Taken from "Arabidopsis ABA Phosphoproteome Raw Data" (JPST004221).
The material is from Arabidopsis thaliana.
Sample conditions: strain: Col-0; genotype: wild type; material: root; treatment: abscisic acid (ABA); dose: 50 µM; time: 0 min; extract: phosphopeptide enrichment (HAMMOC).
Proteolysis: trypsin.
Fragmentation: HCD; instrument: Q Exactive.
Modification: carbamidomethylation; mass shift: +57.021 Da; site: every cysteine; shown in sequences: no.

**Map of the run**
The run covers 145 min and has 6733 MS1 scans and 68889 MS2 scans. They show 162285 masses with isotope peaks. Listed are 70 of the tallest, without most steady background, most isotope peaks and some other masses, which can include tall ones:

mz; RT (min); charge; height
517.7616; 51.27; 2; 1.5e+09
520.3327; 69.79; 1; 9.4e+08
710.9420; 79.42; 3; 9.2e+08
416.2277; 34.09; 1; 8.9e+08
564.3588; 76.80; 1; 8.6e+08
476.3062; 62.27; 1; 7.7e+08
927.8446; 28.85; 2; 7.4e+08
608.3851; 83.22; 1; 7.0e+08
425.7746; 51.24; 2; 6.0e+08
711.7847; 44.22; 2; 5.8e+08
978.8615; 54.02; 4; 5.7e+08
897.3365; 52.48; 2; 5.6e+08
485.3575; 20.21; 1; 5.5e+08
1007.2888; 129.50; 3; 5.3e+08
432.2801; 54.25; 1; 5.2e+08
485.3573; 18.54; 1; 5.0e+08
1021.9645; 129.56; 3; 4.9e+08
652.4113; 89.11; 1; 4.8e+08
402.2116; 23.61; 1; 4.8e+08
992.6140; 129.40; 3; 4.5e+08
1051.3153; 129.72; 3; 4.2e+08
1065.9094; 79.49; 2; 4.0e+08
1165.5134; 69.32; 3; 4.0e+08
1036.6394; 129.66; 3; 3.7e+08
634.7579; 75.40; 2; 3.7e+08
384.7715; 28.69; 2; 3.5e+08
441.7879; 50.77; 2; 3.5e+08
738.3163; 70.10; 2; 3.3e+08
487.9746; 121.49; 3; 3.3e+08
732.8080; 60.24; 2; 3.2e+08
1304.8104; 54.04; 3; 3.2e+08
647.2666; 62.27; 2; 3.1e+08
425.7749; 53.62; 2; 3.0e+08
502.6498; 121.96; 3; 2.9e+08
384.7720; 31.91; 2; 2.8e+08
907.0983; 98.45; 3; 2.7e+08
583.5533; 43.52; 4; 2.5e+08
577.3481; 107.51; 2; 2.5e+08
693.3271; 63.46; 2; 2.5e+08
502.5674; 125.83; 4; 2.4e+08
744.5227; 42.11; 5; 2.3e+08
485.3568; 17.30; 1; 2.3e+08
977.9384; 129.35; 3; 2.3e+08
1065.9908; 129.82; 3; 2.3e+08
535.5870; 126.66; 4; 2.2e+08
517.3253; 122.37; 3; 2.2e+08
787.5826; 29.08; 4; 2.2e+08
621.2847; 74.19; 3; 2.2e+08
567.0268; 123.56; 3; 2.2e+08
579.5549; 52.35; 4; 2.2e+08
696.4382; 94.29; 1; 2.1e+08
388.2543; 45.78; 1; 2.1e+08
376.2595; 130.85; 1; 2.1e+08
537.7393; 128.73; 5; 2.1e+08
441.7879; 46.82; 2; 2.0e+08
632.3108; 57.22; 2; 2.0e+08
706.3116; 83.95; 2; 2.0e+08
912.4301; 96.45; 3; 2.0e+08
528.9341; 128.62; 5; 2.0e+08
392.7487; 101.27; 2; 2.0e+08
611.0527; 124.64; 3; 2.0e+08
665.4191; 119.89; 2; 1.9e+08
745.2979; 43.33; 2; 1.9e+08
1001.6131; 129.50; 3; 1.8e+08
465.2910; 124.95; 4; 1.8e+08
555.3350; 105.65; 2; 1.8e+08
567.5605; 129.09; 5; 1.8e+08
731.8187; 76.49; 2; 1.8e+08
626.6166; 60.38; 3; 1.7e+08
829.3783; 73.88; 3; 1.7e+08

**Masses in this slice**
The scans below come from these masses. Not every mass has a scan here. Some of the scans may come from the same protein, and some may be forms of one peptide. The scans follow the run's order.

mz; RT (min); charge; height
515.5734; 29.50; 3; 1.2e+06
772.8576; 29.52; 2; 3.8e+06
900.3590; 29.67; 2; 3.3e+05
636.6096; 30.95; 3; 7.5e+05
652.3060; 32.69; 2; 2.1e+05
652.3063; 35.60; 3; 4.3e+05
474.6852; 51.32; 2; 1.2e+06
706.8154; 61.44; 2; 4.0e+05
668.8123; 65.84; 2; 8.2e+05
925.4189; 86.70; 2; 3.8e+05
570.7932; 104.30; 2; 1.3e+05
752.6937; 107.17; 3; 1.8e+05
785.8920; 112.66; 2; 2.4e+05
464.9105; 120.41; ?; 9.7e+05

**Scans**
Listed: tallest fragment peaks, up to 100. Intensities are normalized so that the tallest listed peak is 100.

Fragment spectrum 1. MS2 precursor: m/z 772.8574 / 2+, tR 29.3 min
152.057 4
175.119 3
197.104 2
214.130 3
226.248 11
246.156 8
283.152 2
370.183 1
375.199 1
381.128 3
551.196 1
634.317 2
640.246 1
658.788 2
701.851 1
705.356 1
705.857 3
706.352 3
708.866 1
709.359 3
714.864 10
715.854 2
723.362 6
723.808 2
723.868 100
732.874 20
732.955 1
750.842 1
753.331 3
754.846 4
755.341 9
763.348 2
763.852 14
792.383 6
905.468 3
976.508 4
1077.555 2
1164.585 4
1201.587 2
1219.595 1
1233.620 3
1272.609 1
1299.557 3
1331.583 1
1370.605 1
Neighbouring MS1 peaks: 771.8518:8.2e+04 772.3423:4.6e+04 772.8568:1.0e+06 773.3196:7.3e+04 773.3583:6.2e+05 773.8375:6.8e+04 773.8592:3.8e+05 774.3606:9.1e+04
Assigned peaks: 723.868 -> prec-H3PO4 2+, 763.852 -> prec-H2O 2+, 246.156 -> y2, 792.383 -> y8, 1164.585 -> y12, 976.508 -> y10, 175.119 -> y1, 905.468 -> y9, 214.130 -> b2, 753.331 -> b7, 381.128 -> b3, 1299.557 -> b13, 1077.555 -> y11, 1201.587 -> b13-H3PO4, 283.152 -> b3-H3PO4, 634.317 -> y6, 197.104 -> b2-NH3, 705.356 -> y7, 1370.605 -> b14, 370.183 -> b4-H3PO4, 1331.583 -> y13, 375.199 -> y3, 640.246 -> b6, 1272.609 -> b14-H3PO4, 551.196 -> b5-H2O
ID: GRS[Phospho]STALSASTAEAR, probability 99%

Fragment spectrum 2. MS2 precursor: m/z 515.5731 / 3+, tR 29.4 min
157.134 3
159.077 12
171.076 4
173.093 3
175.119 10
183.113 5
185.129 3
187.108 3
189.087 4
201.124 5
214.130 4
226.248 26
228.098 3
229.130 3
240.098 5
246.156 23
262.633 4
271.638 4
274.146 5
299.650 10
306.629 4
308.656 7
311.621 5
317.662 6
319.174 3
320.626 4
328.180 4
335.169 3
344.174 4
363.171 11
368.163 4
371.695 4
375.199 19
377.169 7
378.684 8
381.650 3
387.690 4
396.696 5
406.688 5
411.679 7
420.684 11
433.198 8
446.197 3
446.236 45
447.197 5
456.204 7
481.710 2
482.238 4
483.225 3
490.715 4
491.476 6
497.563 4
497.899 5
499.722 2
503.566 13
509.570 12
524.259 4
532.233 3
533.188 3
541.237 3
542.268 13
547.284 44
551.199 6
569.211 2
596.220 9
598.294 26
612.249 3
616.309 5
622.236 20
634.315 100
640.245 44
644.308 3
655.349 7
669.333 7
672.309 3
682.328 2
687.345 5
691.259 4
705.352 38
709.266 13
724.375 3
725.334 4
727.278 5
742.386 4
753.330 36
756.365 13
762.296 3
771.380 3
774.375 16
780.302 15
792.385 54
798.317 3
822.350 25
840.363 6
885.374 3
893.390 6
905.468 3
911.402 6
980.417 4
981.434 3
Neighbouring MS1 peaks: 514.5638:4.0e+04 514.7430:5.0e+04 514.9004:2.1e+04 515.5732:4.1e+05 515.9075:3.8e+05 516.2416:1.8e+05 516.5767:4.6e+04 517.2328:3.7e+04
Same neutral mass as scan 1, at another charge and at about the same time. Shared peaks include scan 1's b7, y1, y2, y3, y6, y7, y8 and y9.
Assigned peaks: 634.315 -> y6, 792.385 -> y8, 446.236 -> y4, 640.245 -> b6, 547.284 -> y5, 705.352 -> y7, 753.330 -> b7, 822.350 -> b8-H2O, 246.156 -> y2, 622.236 -> b6-H2O, 375.199 -> y3, 774.375 -> y8-H2O, 542.268 -> b6-H3PO4, 159.077 -> internal-SA, 509.570 -> prec-H2O 3+, 420.684 -> b8 2+, 175.119 -> y1, 411.679 -> b8-H2O 2+, 655.349 -> b7-H3PO4, 308.656 -> y6-H2O 2+, 456.204 -> b9 2+, 377.169 -> b7 2+, 893.390 -> b9-H2O, 551.199 -> b5-H2O, 911.402 -> b9, 317.662 -> y6 2+, 840.363 -> b8, 616.309 -> y6-H2O, 311.621 -> b6-H2O 2+, 396.696 -> y8 2+, 687.345 -> y7-H2O, 183.113 -> internal-LS-H2O, 447.197 -> b9-H2O 2+, 201.124 -> internal-LS, 274.146 -> y5 2+, 371.695 -> b8-H3PO4 2+, 328.180 -> b7-H3PO4 2+, 320.626 -> b6 2+, 189.087 -> internal-ST, 725.334 -> a7, 742.386 -> b8-H3PO4, 980.417 -> b10-H2O, 171.076 -> internal-ST-H2O, 387.690 -> y8-H2O 2+, 214.130 -> b2, 344.174 -> y7-H2O 2+, 271.638 -> b6-H3PO4 2+, 368.163 -> b7-H2O 2+, 490.715 -> b10-H2O 2+, 173.093 -> internal-TA, 905.468 -> y9, 185.129 -> internal-AL, 157.134 -> internal-AL-CO, 612.249 -> a6, 229.130 -> y2-NH3, 541.237 -> b11-H2O 2+, 569.211 -> b5, 499.722 -> b10 2+
ID: GRS[Phospho]STALSASTAEAR, probability 70%; or GRSS[Phospho]TALSASTAEAR, probability 30%
The doubt is over which residue is modified.

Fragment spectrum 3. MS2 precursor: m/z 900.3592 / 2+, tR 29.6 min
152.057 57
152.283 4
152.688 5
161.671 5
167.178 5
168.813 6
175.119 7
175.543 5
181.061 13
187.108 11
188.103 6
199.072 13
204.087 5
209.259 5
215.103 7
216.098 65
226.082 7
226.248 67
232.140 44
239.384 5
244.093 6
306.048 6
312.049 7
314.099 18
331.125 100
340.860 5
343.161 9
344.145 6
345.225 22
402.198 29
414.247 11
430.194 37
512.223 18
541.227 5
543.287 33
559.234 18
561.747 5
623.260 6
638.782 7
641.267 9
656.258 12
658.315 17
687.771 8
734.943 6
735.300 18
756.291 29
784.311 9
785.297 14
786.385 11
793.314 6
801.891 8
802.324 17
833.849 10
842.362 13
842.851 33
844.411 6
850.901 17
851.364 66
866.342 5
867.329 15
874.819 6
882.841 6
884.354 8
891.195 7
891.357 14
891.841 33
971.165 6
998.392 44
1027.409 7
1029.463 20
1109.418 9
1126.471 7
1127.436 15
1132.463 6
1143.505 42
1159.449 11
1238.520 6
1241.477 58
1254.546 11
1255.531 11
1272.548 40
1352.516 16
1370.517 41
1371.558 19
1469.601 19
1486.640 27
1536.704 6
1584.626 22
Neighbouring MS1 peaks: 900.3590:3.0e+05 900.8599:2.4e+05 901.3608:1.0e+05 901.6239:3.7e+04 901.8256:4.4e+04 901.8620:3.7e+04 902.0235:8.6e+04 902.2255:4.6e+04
Assigned peaks: 331.125 -> b3, 851.364 -> prec-H3PO4 2+, 216.098 -> b2, 1241.477 -> y10, 998.392 -> y8, 232.140 -> y2, 1143.505 -> y10-H3PO4, 1370.517 -> y11, 1272.548 -> y11-H3PO4, 430.194 -> b4, 891.841 -> prec-NH3 2+, 543.287 -> y5-H3PO4, 756.291 -> y6, 402.198 -> a4, 1486.640 -> y13-H3PO4, 1584.626 -> y13, 345.225 -> y3, 1029.463 -> y9-H3PO4, 1469.601 -> y12, 559.234 -> b5, 512.223 -> y4, 314.099 -> b3-NH3, 735.300 -> y12 2+, 658.315 -> y6-H3PO4, 802.324 -> b7, 1352.516 -> y11-H2O, 867.329 -> y7-NH3, 1127.436 -> y9, 891.357 -> prec-H2O 2+, 785.297 -> b7-NH3, 199.072 -> b2-NH3, 656.258 -> b6-NH3, 1159.449 -> b10, 414.247 -> y4-H3PO4, 187.108 -> internal-DV-CO, 343.161 -> internal-QDV, 784.311 -> b7-H2O, 641.267 -> y5, 1109.418 -> y9-H2O, 884.354 -> y7, 175.119 -> y1, 215.103 -> internal-DV, 344.145 -> internal-DVE, 623.260 -> y5-H2O, 244.093 -> internal-QD, 188.103 -> a2, 541.227 -> b5-H2O, 866.342 -> y7-H2O
ID: SQDVENENQDES[Phospho]LGR, probability 99%

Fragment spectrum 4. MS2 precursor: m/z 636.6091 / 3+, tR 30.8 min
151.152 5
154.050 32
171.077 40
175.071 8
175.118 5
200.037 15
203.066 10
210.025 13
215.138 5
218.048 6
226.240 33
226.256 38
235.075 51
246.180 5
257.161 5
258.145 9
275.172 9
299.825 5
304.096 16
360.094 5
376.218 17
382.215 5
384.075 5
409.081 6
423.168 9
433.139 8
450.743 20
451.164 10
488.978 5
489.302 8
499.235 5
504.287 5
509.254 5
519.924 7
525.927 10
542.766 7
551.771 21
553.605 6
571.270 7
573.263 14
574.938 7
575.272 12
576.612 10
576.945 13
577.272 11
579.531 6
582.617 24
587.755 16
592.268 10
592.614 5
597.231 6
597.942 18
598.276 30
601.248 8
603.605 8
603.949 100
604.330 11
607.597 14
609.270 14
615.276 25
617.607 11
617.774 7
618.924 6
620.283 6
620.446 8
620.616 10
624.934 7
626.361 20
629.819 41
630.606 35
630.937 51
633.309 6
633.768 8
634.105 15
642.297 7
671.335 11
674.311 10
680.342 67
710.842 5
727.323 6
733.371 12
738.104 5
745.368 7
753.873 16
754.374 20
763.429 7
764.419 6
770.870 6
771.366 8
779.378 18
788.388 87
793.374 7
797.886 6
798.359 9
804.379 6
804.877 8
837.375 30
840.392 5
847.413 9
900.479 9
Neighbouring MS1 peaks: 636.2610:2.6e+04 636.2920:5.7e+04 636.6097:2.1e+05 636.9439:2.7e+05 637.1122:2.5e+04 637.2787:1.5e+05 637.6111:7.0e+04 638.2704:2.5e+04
Assigned peaks: 603.949 -> prec-H3PO4 3+, 788.388 -> y14-H3PO4 2+, 680.342 -> y12 2+, 235.075 -> b2, 630.937 -> prec-NH3 3+, 629.819 -> y11 2+, 171.077 -> b2-CH4SO, 630.606 -> prec-H2O 3+, 837.375 -> y14 2+, 615.276 -> prec-CH4SO 3+, 551.771 -> y9 2+, 450.743 -> y7 2+, 754.374 -> y13 2+ isotope, 626.361 -> y5, 376.218 -> y3, 304.096 -> b3-H3PO4, 753.873 -> y13 2+, 607.597 -> y15 3+, 671.335 -> y12-H2O 2+, 203.066 -> internal-SD, 451.164 -> b4-H3PO4, 258.145 -> y2-NH3, 275.172 -> y2, 900.479 -> y7, 489.302 -> y4, 175.071 -> internal-SD-CO, 745.368 -> y13-NH3 2+, 542.766 -> y9-H2O 2+, 382.215 -> y6 2+, 215.138 -> internal-LT, 257.161 -> y2-H2O
ID: SM[Oxidation]S[Phospho]FTGVSDHHHLTQK, probability 98%

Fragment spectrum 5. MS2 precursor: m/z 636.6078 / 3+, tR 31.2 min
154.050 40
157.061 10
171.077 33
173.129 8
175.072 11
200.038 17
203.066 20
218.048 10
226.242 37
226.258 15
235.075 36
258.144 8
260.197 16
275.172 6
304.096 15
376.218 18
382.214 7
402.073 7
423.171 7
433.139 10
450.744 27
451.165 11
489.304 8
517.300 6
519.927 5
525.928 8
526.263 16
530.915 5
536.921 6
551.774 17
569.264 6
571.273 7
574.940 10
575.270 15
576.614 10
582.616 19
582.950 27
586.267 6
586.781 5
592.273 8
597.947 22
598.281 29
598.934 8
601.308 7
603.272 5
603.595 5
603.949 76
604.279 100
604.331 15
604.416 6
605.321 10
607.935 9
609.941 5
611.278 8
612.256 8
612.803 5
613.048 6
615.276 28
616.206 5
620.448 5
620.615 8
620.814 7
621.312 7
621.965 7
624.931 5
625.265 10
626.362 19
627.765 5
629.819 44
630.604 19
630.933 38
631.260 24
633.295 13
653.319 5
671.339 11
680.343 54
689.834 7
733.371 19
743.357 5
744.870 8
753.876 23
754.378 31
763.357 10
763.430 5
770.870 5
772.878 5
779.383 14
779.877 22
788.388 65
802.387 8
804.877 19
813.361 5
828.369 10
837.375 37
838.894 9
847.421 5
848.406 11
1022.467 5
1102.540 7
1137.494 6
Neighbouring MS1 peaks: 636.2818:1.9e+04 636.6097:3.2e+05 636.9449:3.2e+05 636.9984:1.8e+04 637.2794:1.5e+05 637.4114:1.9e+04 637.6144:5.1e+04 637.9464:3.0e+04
The same precursor as scan 4 and at about the same time. Recurring here: scan 4's y5, y6 2+, y7 2+, y9 2+, y11 2+, y12 2+, y13 2+ and y14 2+.
Assigned peaks: 604.279 -> prec-H3PO4 3+ isotope, 603.949 -> prec-H3PO4 3+, 788.388 -> y14-H3PO4 2+, 680.343 -> y12 2+, 629.819 -> y11 2+, 630.933 -> prec-NH3 3+, 837.375 -> y14 2+, 235.075 -> b2, 171.077 -> b2-CH4SO, 754.378 -> y13 2+ isotope, 615.276 -> prec-CH4SO 3+, 450.744 -> y7 2+, 753.876 -> y13 2+, 626.362 -> y5, 630.604 -> prec-H2O 3+, 376.218 -> y3, 551.774 -> y9 2+, 304.096 -> b3-H3PO4, 451.165 -> b4-H3PO4, 671.339 -> y12-H2O 2+, 828.369 -> y14-H2O 2+, 258.144 -> y2-NH3, 489.304 -> y4, 744.870 -> y13-H2O 2+, 621.312 -> y11-H2O 2+ isotope, 601.308 -> y10 2+, 402.073 -> b3, 382.214 -> y6 2+, 1102.540 -> y9, 620.814 -> y11-H2O 2+, 275.172 -> y2
ID: SM[Oxidation]S[Phospho]FTGVSDHHHLTQK, probability 98%

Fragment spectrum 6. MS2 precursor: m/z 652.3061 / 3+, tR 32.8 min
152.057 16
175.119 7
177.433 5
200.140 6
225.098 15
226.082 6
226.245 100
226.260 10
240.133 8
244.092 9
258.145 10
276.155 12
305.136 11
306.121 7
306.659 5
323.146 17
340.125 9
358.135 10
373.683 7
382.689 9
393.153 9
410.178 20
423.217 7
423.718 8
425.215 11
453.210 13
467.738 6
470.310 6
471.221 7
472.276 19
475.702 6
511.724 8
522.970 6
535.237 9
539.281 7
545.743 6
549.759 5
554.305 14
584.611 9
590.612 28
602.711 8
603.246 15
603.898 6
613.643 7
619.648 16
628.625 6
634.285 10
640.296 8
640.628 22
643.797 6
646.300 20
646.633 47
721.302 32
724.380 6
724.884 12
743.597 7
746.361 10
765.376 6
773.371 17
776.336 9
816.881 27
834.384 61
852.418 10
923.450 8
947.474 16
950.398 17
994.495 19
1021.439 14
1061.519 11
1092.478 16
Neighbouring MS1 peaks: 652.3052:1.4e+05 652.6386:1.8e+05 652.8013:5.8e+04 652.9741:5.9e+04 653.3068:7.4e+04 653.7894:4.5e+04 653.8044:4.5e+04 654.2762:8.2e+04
Assigned peaks: 646.633 -> prec-NH3 3+, 590.612 -> y17 3+, 816.881 -> y16 2+, 410.178 -> b4, 646.300 -> prec-H2O 3+, 994.495 -> y10-H3PO4, 472.276 -> y4, 773.371 -> y15 2+, 323.146 -> b3, 950.398 -> y8, 1092.478 -> y10, 619.648 -> prec-H3PO4 3+, 225.098 -> internal-HS, 1021.439 -> y9, 276.155 -> y2, 305.136 -> b3-H2O, 852.418 -> y8-H3PO4, 258.145 -> y2-H2O, 746.361 -> b8-H2O, 776.336 -> y6, 382.689 -> b8 2+, 393.153 -> b4-NH3, 923.450 -> y9-H3PO4, 423.217 -> b9-H2O 2+, 373.683 -> b8-H2O 2+, 306.121 -> b3-NH3, 724.380 -> y15-H3PO4 2+, 475.702 -> y8 2+, 765.376 -> y7-H3PO4, 467.738 -> b10 2+, 628.625 -> y18 3+
ID: ANHSPVASVAASSHS[Phospho]PVEK, probability 95%

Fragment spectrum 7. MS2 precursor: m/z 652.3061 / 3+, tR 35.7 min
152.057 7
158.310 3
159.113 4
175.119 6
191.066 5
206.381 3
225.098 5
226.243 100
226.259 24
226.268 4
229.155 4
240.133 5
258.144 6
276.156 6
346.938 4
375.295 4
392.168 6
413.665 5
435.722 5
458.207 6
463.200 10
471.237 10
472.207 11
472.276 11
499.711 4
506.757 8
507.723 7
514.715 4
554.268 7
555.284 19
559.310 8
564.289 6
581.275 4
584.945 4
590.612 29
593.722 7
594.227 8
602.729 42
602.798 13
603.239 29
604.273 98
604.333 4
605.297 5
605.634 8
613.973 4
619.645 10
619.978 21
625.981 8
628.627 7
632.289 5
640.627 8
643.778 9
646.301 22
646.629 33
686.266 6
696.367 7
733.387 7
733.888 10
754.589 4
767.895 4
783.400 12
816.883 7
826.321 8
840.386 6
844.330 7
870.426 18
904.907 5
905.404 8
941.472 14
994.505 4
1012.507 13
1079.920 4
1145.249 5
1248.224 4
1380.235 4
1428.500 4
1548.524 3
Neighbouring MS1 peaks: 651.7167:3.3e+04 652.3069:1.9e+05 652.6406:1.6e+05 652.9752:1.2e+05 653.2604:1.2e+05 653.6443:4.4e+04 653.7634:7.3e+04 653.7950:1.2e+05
The same precursor as scan 6, but 3 min later. A modification may sit on another residue here, which would move the fragments between the two sites. The peaks in common include scan 6's y2, y4, y16 2+, y17 3+ and y18 3+.
Assigned peaks: 646.629 -> prec-NH3 3+, 590.612 -> y17 3+, 646.301 -> prec-H2O 3+, 619.978 -> prec-H3PO4 3+ isotope, 870.426 -> y8, 941.472 -> y9, 1012.507 -> y10, 783.400 -> y7, 472.276 -> y4, 472.207 -> b9 2+, 733.888 -> y15 2+ isotope, 471.237 -> y9 2+, 619.645 -> prec-H3PO4 3+, 463.200 -> b9-H2O 2+, 506.757 -> y10 2+, 559.310 -> y5, 826.321 -> b8-H2O, 905.404 -> b18 2+ isotope, 628.627 -> y18 3+, 507.723 -> b10 2+, 733.387 -> y15 2+, 696.367 -> y6, 816.883 -> y16 2+, 844.330 -> b8, 840.386 -> b17 2+, 276.156 -> y2, 686.266 -> b6, 258.144 -> y2-H2O, 392.168 -> b4-H3PO4, 413.665 -> b8-H2O 2+, 435.722 -> y8 2+, 904.907 -> b18 2+, 767.895 -> y16-H3PO4 2+, 994.505 -> y10-H2O
ID: ANHS[Phospho]PVASVAASSHSPVEK, probability 99%

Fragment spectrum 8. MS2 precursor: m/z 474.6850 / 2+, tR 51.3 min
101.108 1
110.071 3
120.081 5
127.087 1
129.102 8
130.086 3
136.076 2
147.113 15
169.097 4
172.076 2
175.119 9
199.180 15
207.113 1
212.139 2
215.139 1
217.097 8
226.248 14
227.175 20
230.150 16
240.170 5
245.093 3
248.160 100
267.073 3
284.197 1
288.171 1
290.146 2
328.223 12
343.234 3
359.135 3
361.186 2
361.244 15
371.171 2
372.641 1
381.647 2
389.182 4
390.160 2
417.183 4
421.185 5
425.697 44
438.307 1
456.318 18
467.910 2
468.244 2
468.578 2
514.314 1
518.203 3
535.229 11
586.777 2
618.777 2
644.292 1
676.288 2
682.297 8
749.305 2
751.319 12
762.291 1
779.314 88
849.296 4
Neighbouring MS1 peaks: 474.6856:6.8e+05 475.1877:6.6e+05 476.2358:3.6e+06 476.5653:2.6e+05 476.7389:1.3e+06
Assigned peaks: 425.697 -> prec-H3PO4 2+, 751.319 -> y6-H3PO4, 535.229 -> y4, 175.119 -> y1, 682.297 -> y5, 421.185 -> y3, 120.081 -> immonium F, 849.296 -> y6, 169.097 -> b2-H3PO4, 518.203 -> y4-NH3, 267.073 -> b2, 290.146 -> y2
ID: VS[Phospho]FNMDR, probability 99%

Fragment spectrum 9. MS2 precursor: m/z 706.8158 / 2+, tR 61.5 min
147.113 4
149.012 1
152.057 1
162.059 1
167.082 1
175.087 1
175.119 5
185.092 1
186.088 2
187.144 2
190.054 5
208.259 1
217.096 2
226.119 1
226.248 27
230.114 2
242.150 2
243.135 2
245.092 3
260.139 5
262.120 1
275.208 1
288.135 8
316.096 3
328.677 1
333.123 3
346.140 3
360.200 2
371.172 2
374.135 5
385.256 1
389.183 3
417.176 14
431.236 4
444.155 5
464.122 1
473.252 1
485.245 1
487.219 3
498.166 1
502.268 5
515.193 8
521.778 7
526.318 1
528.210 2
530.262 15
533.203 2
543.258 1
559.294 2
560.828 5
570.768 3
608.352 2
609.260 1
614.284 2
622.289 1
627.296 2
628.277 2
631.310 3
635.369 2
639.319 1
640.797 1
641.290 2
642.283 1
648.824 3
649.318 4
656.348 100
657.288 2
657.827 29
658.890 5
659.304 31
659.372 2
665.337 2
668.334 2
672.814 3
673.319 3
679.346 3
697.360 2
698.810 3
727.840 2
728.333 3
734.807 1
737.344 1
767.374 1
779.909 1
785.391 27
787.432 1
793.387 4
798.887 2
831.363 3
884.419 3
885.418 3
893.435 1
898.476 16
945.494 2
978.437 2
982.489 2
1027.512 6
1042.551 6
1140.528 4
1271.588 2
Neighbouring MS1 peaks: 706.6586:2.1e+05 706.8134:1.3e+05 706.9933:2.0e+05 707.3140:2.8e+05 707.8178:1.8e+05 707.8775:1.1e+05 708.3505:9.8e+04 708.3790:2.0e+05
Assigned peaks: 656.348 -> y7, 659.304 -> b6-H3PO4, 657.827 -> prec-H3PO4 2+, 785.391 -> y8, 898.476 -> y9, 530.262 -> b5-H3PO4, 417.176 -> b4-H3PO4, 288.135 -> b3-H3PO4, 1027.512 -> y10, 175.119 -> y1, 431.236 -> y4, 1140.528 -> b12-H3PO4, 885.418 -> b9-H3PO4 isotope, 884.419 -> b9-H3PO4, 360.200 -> y3, 243.135 -> internal-EL, 559.294 -> y6, 186.088 -> internal-GQ, 226.119 -> internal-PGA, 328.677 -> y7 2+, 639.319 -> y7-NH3, 485.245 -> y5-NH3, 767.374 -> y8-H2O
ID: AS[Phospho]FELEPGAAGQR, probability 99%

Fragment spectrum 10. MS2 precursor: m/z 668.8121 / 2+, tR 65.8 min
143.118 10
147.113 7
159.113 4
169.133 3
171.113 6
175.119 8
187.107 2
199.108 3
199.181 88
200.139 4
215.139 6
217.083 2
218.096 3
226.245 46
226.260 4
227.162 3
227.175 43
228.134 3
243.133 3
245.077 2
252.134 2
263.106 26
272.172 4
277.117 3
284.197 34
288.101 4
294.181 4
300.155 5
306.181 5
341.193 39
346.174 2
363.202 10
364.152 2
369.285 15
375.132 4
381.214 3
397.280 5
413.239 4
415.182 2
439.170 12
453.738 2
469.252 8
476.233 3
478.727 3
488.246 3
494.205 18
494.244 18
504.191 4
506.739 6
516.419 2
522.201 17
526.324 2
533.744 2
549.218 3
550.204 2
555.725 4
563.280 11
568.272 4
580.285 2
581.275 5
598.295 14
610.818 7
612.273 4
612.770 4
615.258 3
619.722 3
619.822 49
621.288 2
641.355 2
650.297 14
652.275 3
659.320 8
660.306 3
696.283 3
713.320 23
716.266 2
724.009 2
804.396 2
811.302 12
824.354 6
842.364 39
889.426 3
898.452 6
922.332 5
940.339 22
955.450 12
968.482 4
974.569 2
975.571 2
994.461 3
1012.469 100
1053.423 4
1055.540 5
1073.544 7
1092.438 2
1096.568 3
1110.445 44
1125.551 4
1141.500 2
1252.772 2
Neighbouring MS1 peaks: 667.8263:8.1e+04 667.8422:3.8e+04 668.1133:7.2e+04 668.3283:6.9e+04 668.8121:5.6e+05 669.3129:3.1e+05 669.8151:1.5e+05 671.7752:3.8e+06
Assigned peaks: 1012.469 -> y9-H3PO4, 199.181 -> a2, 619.822 -> prec-H3PO4 2+, 1110.445 -> y9, 227.175 -> b2, 842.364 -> y7-H3PO4, 341.193 -> y3-H3PO4, 284.197 -> b3, 713.320 -> y6-H3PO4, 940.339 -> y7, 369.285 -> a4, 598.295 -> y5-H3PO4, 955.450 -> y8-H3PO4, 439.170 -> y3, 811.302 -> y6, 563.280 -> y10-H3PO4 2+, 143.118 -> internal-LG-CO, 175.119 -> y1, 469.252 -> y4-H3PO4, 898.452 -> b8, 215.139 -> internal-LE-CO, 506.739 -> y9-H3PO4 2+, 171.113 -> internal-LG, 922.332 -> y7-H2O, 300.155 -> internal-GLE, 397.280 -> b4, 413.239 -> internal-LGLE, 1053.423 -> y8, 612.770 -> y10 2+ isotope, 1125.551 -> y10-H3PO4, 612.273 -> y10 2+, 555.725 -> y9 2+, 549.218 -> y4-H2O, 660.306 -> prec-NH3 2+, 243.133 -> internal-LE, 415.182 -> internal-GLED, 641.355 -> b6, 245.077 -> internal-ED, 526.324 -> b5, 550.204 -> y4-NH3, 217.083 -> internal-ED-CO, 1092.438 -> y9-H2O
ID: LLGLEDEQPS[Phospho]R, probability 99%

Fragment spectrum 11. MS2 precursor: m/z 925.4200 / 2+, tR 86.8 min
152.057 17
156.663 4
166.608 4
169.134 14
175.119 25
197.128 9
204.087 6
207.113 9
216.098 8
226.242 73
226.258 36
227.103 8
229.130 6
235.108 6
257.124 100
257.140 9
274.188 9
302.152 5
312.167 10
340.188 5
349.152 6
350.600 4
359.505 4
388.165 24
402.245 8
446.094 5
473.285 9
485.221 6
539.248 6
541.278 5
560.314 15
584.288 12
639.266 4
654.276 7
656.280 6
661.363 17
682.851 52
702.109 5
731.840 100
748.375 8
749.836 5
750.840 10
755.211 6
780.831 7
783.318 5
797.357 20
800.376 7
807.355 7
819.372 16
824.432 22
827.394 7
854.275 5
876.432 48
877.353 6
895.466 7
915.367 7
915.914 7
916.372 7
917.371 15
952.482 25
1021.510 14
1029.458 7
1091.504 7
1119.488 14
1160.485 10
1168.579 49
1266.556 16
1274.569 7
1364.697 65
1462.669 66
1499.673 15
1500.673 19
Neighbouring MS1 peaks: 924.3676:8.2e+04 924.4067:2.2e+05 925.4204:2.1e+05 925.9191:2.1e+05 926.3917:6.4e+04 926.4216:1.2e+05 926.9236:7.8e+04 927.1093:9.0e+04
Assigned peaks: 257.124 -> b3, 731.840 -> y13 2+, 1462.669 -> y13, 1364.697 -> y13-H3PO4, 682.851 -> y13-H3PO4 2+, 1168.579 -> y11-H3PO4, 876.432 -> prec-H3PO4 2+, 952.482 -> y9, 175.119 -> y1, 388.165 -> b4, 824.432 -> y7, 797.357 -> y14 2+, 661.363 -> y6, 1266.556 -> y11, 560.314 -> y5, 1021.510 -> y10-H3PO4, 169.134 -> internal-PV-CO, 1119.488 -> y10, 584.288 -> b6, 207.113 -> internal-AY-CO, 197.128 -> internal-PV, 473.285 -> y4, 274.188 -> y2, 402.245 -> y3, 748.375 -> y14-H3PO4 2+, 800.376 -> b8-H3PO4, 1091.504 -> b11-H3PO4, 895.466 -> y8, 229.130 -> a3, 485.221 -> b5, 235.108 -> internal-AY
ID: GAQMPVFS[Phospho]GAYTSAQVR, probability 99%

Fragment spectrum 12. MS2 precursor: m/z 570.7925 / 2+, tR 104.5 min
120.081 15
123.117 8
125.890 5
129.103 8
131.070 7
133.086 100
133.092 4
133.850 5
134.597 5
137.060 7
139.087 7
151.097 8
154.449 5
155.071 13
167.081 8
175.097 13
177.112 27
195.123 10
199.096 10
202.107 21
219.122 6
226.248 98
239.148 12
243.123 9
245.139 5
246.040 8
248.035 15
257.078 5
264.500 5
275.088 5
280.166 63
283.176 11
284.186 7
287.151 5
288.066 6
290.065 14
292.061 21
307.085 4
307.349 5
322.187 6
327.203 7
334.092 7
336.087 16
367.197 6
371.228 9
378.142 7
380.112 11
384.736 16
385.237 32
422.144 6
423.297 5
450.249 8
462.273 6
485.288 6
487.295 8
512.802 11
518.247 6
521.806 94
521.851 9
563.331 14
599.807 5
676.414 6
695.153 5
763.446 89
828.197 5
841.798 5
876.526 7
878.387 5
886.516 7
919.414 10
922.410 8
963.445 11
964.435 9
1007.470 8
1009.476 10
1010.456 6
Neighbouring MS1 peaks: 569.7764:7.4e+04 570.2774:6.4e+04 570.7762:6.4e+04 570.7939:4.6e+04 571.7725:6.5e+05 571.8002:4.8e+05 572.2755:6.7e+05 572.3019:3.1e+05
Assigned peaks: 521.806 -> prec-H3PO4 2+, 763.446 -> y6, 280.166 -> b3-H3PO4, 120.081 -> immonium F, 563.331 -> y4, 167.081 -> b2-H3PO4, 487.295 -> y8 2+, 450.249 -> y3, 378.142 -> b3, 876.526 -> y7, 367.197 -> b4-H3PO4, 676.414 -> y5, 322.187 -> y2
ID: S[Phospho]PLSILQFR, probability 99%

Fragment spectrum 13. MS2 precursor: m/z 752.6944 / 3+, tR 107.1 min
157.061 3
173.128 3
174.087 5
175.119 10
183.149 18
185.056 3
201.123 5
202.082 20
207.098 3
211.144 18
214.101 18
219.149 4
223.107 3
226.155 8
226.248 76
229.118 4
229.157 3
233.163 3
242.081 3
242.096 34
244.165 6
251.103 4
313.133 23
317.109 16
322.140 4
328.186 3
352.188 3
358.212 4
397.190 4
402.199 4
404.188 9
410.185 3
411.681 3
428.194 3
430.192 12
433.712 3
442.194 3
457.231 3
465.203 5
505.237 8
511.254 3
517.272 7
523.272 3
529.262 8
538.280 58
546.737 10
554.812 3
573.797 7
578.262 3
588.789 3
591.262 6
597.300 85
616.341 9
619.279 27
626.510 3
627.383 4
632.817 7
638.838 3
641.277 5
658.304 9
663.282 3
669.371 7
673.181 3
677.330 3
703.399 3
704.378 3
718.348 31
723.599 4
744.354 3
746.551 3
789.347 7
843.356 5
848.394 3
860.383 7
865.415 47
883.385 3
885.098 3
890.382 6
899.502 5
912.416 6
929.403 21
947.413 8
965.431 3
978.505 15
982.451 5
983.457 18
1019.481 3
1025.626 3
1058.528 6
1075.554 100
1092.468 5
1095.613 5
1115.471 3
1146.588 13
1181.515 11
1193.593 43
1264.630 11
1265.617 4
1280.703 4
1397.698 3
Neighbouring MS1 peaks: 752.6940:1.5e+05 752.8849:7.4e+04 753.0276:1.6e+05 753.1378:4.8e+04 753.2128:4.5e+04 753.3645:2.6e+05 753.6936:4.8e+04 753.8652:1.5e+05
Assigned peaks: 1075.554 -> y9, 538.280 -> y9 2+, 865.415 -> y7, 718.348 -> y6, 619.279 -> y5, 929.403 -> b9-H2O, 202.082 -> b2, 183.149 -> internal-PL-CO, 211.144 -> internal-PL, 317.109 -> b3, 978.505 -> y8, 1146.588 -> y10, 430.192 -> b4, 1181.515 -> b11, 175.119 -> y1, 658.304 -> b6, 404.188 -> y3, 947.413 -> b9, 529.262 -> b5, 505.237 -> y4, 860.383 -> b8, 573.797 -> y10 2+, 789.347 -> b7, 1058.528 -> y9-NH3, 641.277 -> b6-NH3, 1092.468 -> b10-H2O, 843.356 -> b8-NH3, 174.087 -> a2, 201.123 -> internal-DI-CO, 358.212 -> internal-PLF, 251.103 -> internal-SY, 229.118 -> internal-DI, 402.199 -> a4, 322.140 -> internal-ASY, 848.394 -> y7-NH3, 223.107 -> internal-SY-CO, 457.231 -> internal-DIVE, 185.056 -> b2-NH3, 328.186 -> internal-DIV, 1019.481 -> y18-NH3 2+, 511.254 -> b5-H2O
ID: NSDIVEMASYAPLFVNTNDR, probability 99%

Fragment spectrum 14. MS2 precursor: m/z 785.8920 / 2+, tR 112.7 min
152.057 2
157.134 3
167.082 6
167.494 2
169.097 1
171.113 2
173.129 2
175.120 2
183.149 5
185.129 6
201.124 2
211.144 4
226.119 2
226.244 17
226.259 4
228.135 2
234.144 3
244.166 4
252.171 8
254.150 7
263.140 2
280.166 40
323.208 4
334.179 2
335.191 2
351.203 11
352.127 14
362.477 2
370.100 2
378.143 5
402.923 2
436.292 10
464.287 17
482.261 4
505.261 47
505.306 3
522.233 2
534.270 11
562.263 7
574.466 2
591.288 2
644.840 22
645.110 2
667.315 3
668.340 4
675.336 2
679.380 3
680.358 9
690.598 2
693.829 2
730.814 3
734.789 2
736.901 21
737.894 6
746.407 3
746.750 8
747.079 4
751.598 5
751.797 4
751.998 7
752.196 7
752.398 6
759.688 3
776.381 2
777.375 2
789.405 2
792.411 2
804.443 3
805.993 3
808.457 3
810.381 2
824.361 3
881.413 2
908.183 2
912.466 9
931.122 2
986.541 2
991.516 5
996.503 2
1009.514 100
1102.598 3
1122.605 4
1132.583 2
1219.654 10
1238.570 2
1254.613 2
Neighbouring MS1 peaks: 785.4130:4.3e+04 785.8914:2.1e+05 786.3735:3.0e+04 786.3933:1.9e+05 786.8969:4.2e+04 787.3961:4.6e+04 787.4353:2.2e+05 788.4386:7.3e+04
Assigned peaks: 1009.514 -> y8, 505.261 -> y8 2+, 644.840 -> y11-H3PO4 2+, 736.901 -> prec-H3PO4 2+, 464.287 -> b5-H3PO4, 352.127 -> b3, 534.270 -> a5, 351.203 -> b4-H3PO4, 1219.654 -> y10, 680.358 -> y12-H3PO4 2+, 912.466 -> y7, 254.150 -> b3-H3PO4, 562.263 -> b5, 185.129 -> b2, 378.143 -> internal-S[Phospho]PL, 183.149 -> internal-PL-CO, 668.340 -> y5, 482.261 -> y4, 1122.605 -> y9, 211.144 -> internal-PL, 234.144 -> y2, 157.134 -> a2, 693.829 -> y11 2+, 777.375 -> prec-NH3 2+, 776.381 -> internal-PPFWFT, 522.233 -> internal-WFTS, 335.191 -> y3
ID: IAS[Phospho]PLPPFWFTSK, probability 99%

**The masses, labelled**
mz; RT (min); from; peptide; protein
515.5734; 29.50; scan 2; GRS[Phospho]STALSASTAEAR (site uncertain); KAT3
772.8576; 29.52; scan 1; GRS[Phospho]STALSASTAEAR; KAT3
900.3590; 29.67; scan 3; SQDVENENQDES[Phospho]LGR; Pyridoxal phosphate (PLP)-dependent transferases superfamily protein (F4IMJ8)
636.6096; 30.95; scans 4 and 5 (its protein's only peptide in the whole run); SM[Oxidation]S[Phospho]FTGVSDHHHLTQK; HAT7 (rests on one peptide)
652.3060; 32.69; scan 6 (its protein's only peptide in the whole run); ANHSPVASVAASSHS[Phospho]PVEK; NPY1 (rests on one peptide)
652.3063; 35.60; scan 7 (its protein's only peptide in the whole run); ANHS[Phospho]PVASVAASSHSPVEK; NPY1 (rests on one peptide)
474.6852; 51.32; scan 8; VS[Phospho]FNMDR; Pyridoxal phosphate (PLP)-dependent transferases superfamily protein (F4IMJ8)
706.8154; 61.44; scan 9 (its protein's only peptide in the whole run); AS[Phospho]FELEPGAAGQR; AP4M (rests on one peptide)
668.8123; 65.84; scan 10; LLGLEDEQPS[Phospho]R; Pyridoxal phosphate (PLP)-dependent transferases superfamily protein (F4IMJ8)
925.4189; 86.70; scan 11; GAQMPVFS[Phospho]GAYTSAQVR; Pyridoxal phosphate (PLP)-dependent transferases superfamily protein (F4IMJ8)
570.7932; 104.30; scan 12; S[Phospho]PLSILQFR; KAT3
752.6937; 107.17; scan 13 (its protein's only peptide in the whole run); NSDIVEMASYAPLFVNTNDR; ASD1 (rests on one peptide)
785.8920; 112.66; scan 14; IAS[Phospho]PLPPFWFTSK; Pyridoxal phosphate (PLP)-dependent transferases superfamily protein (F4IMJ8)
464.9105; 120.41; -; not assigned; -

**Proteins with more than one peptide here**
- Scans 1, 2 and 12: 2 peptides of Potassium channel KAT3 (KAT3, P92960). These scans cover residues 19-42 of its 662 residues.
- Scans 3, 8, 10, 11 and 14: 5 peptides of Pyridoxal phosphate (PLP)-dependent transferases superfamily protein (At2g23520, F4IMJ8). These scans cover residues 65-79, 440-456, 528-540, 648-658 and 662-668 of its 895 residues.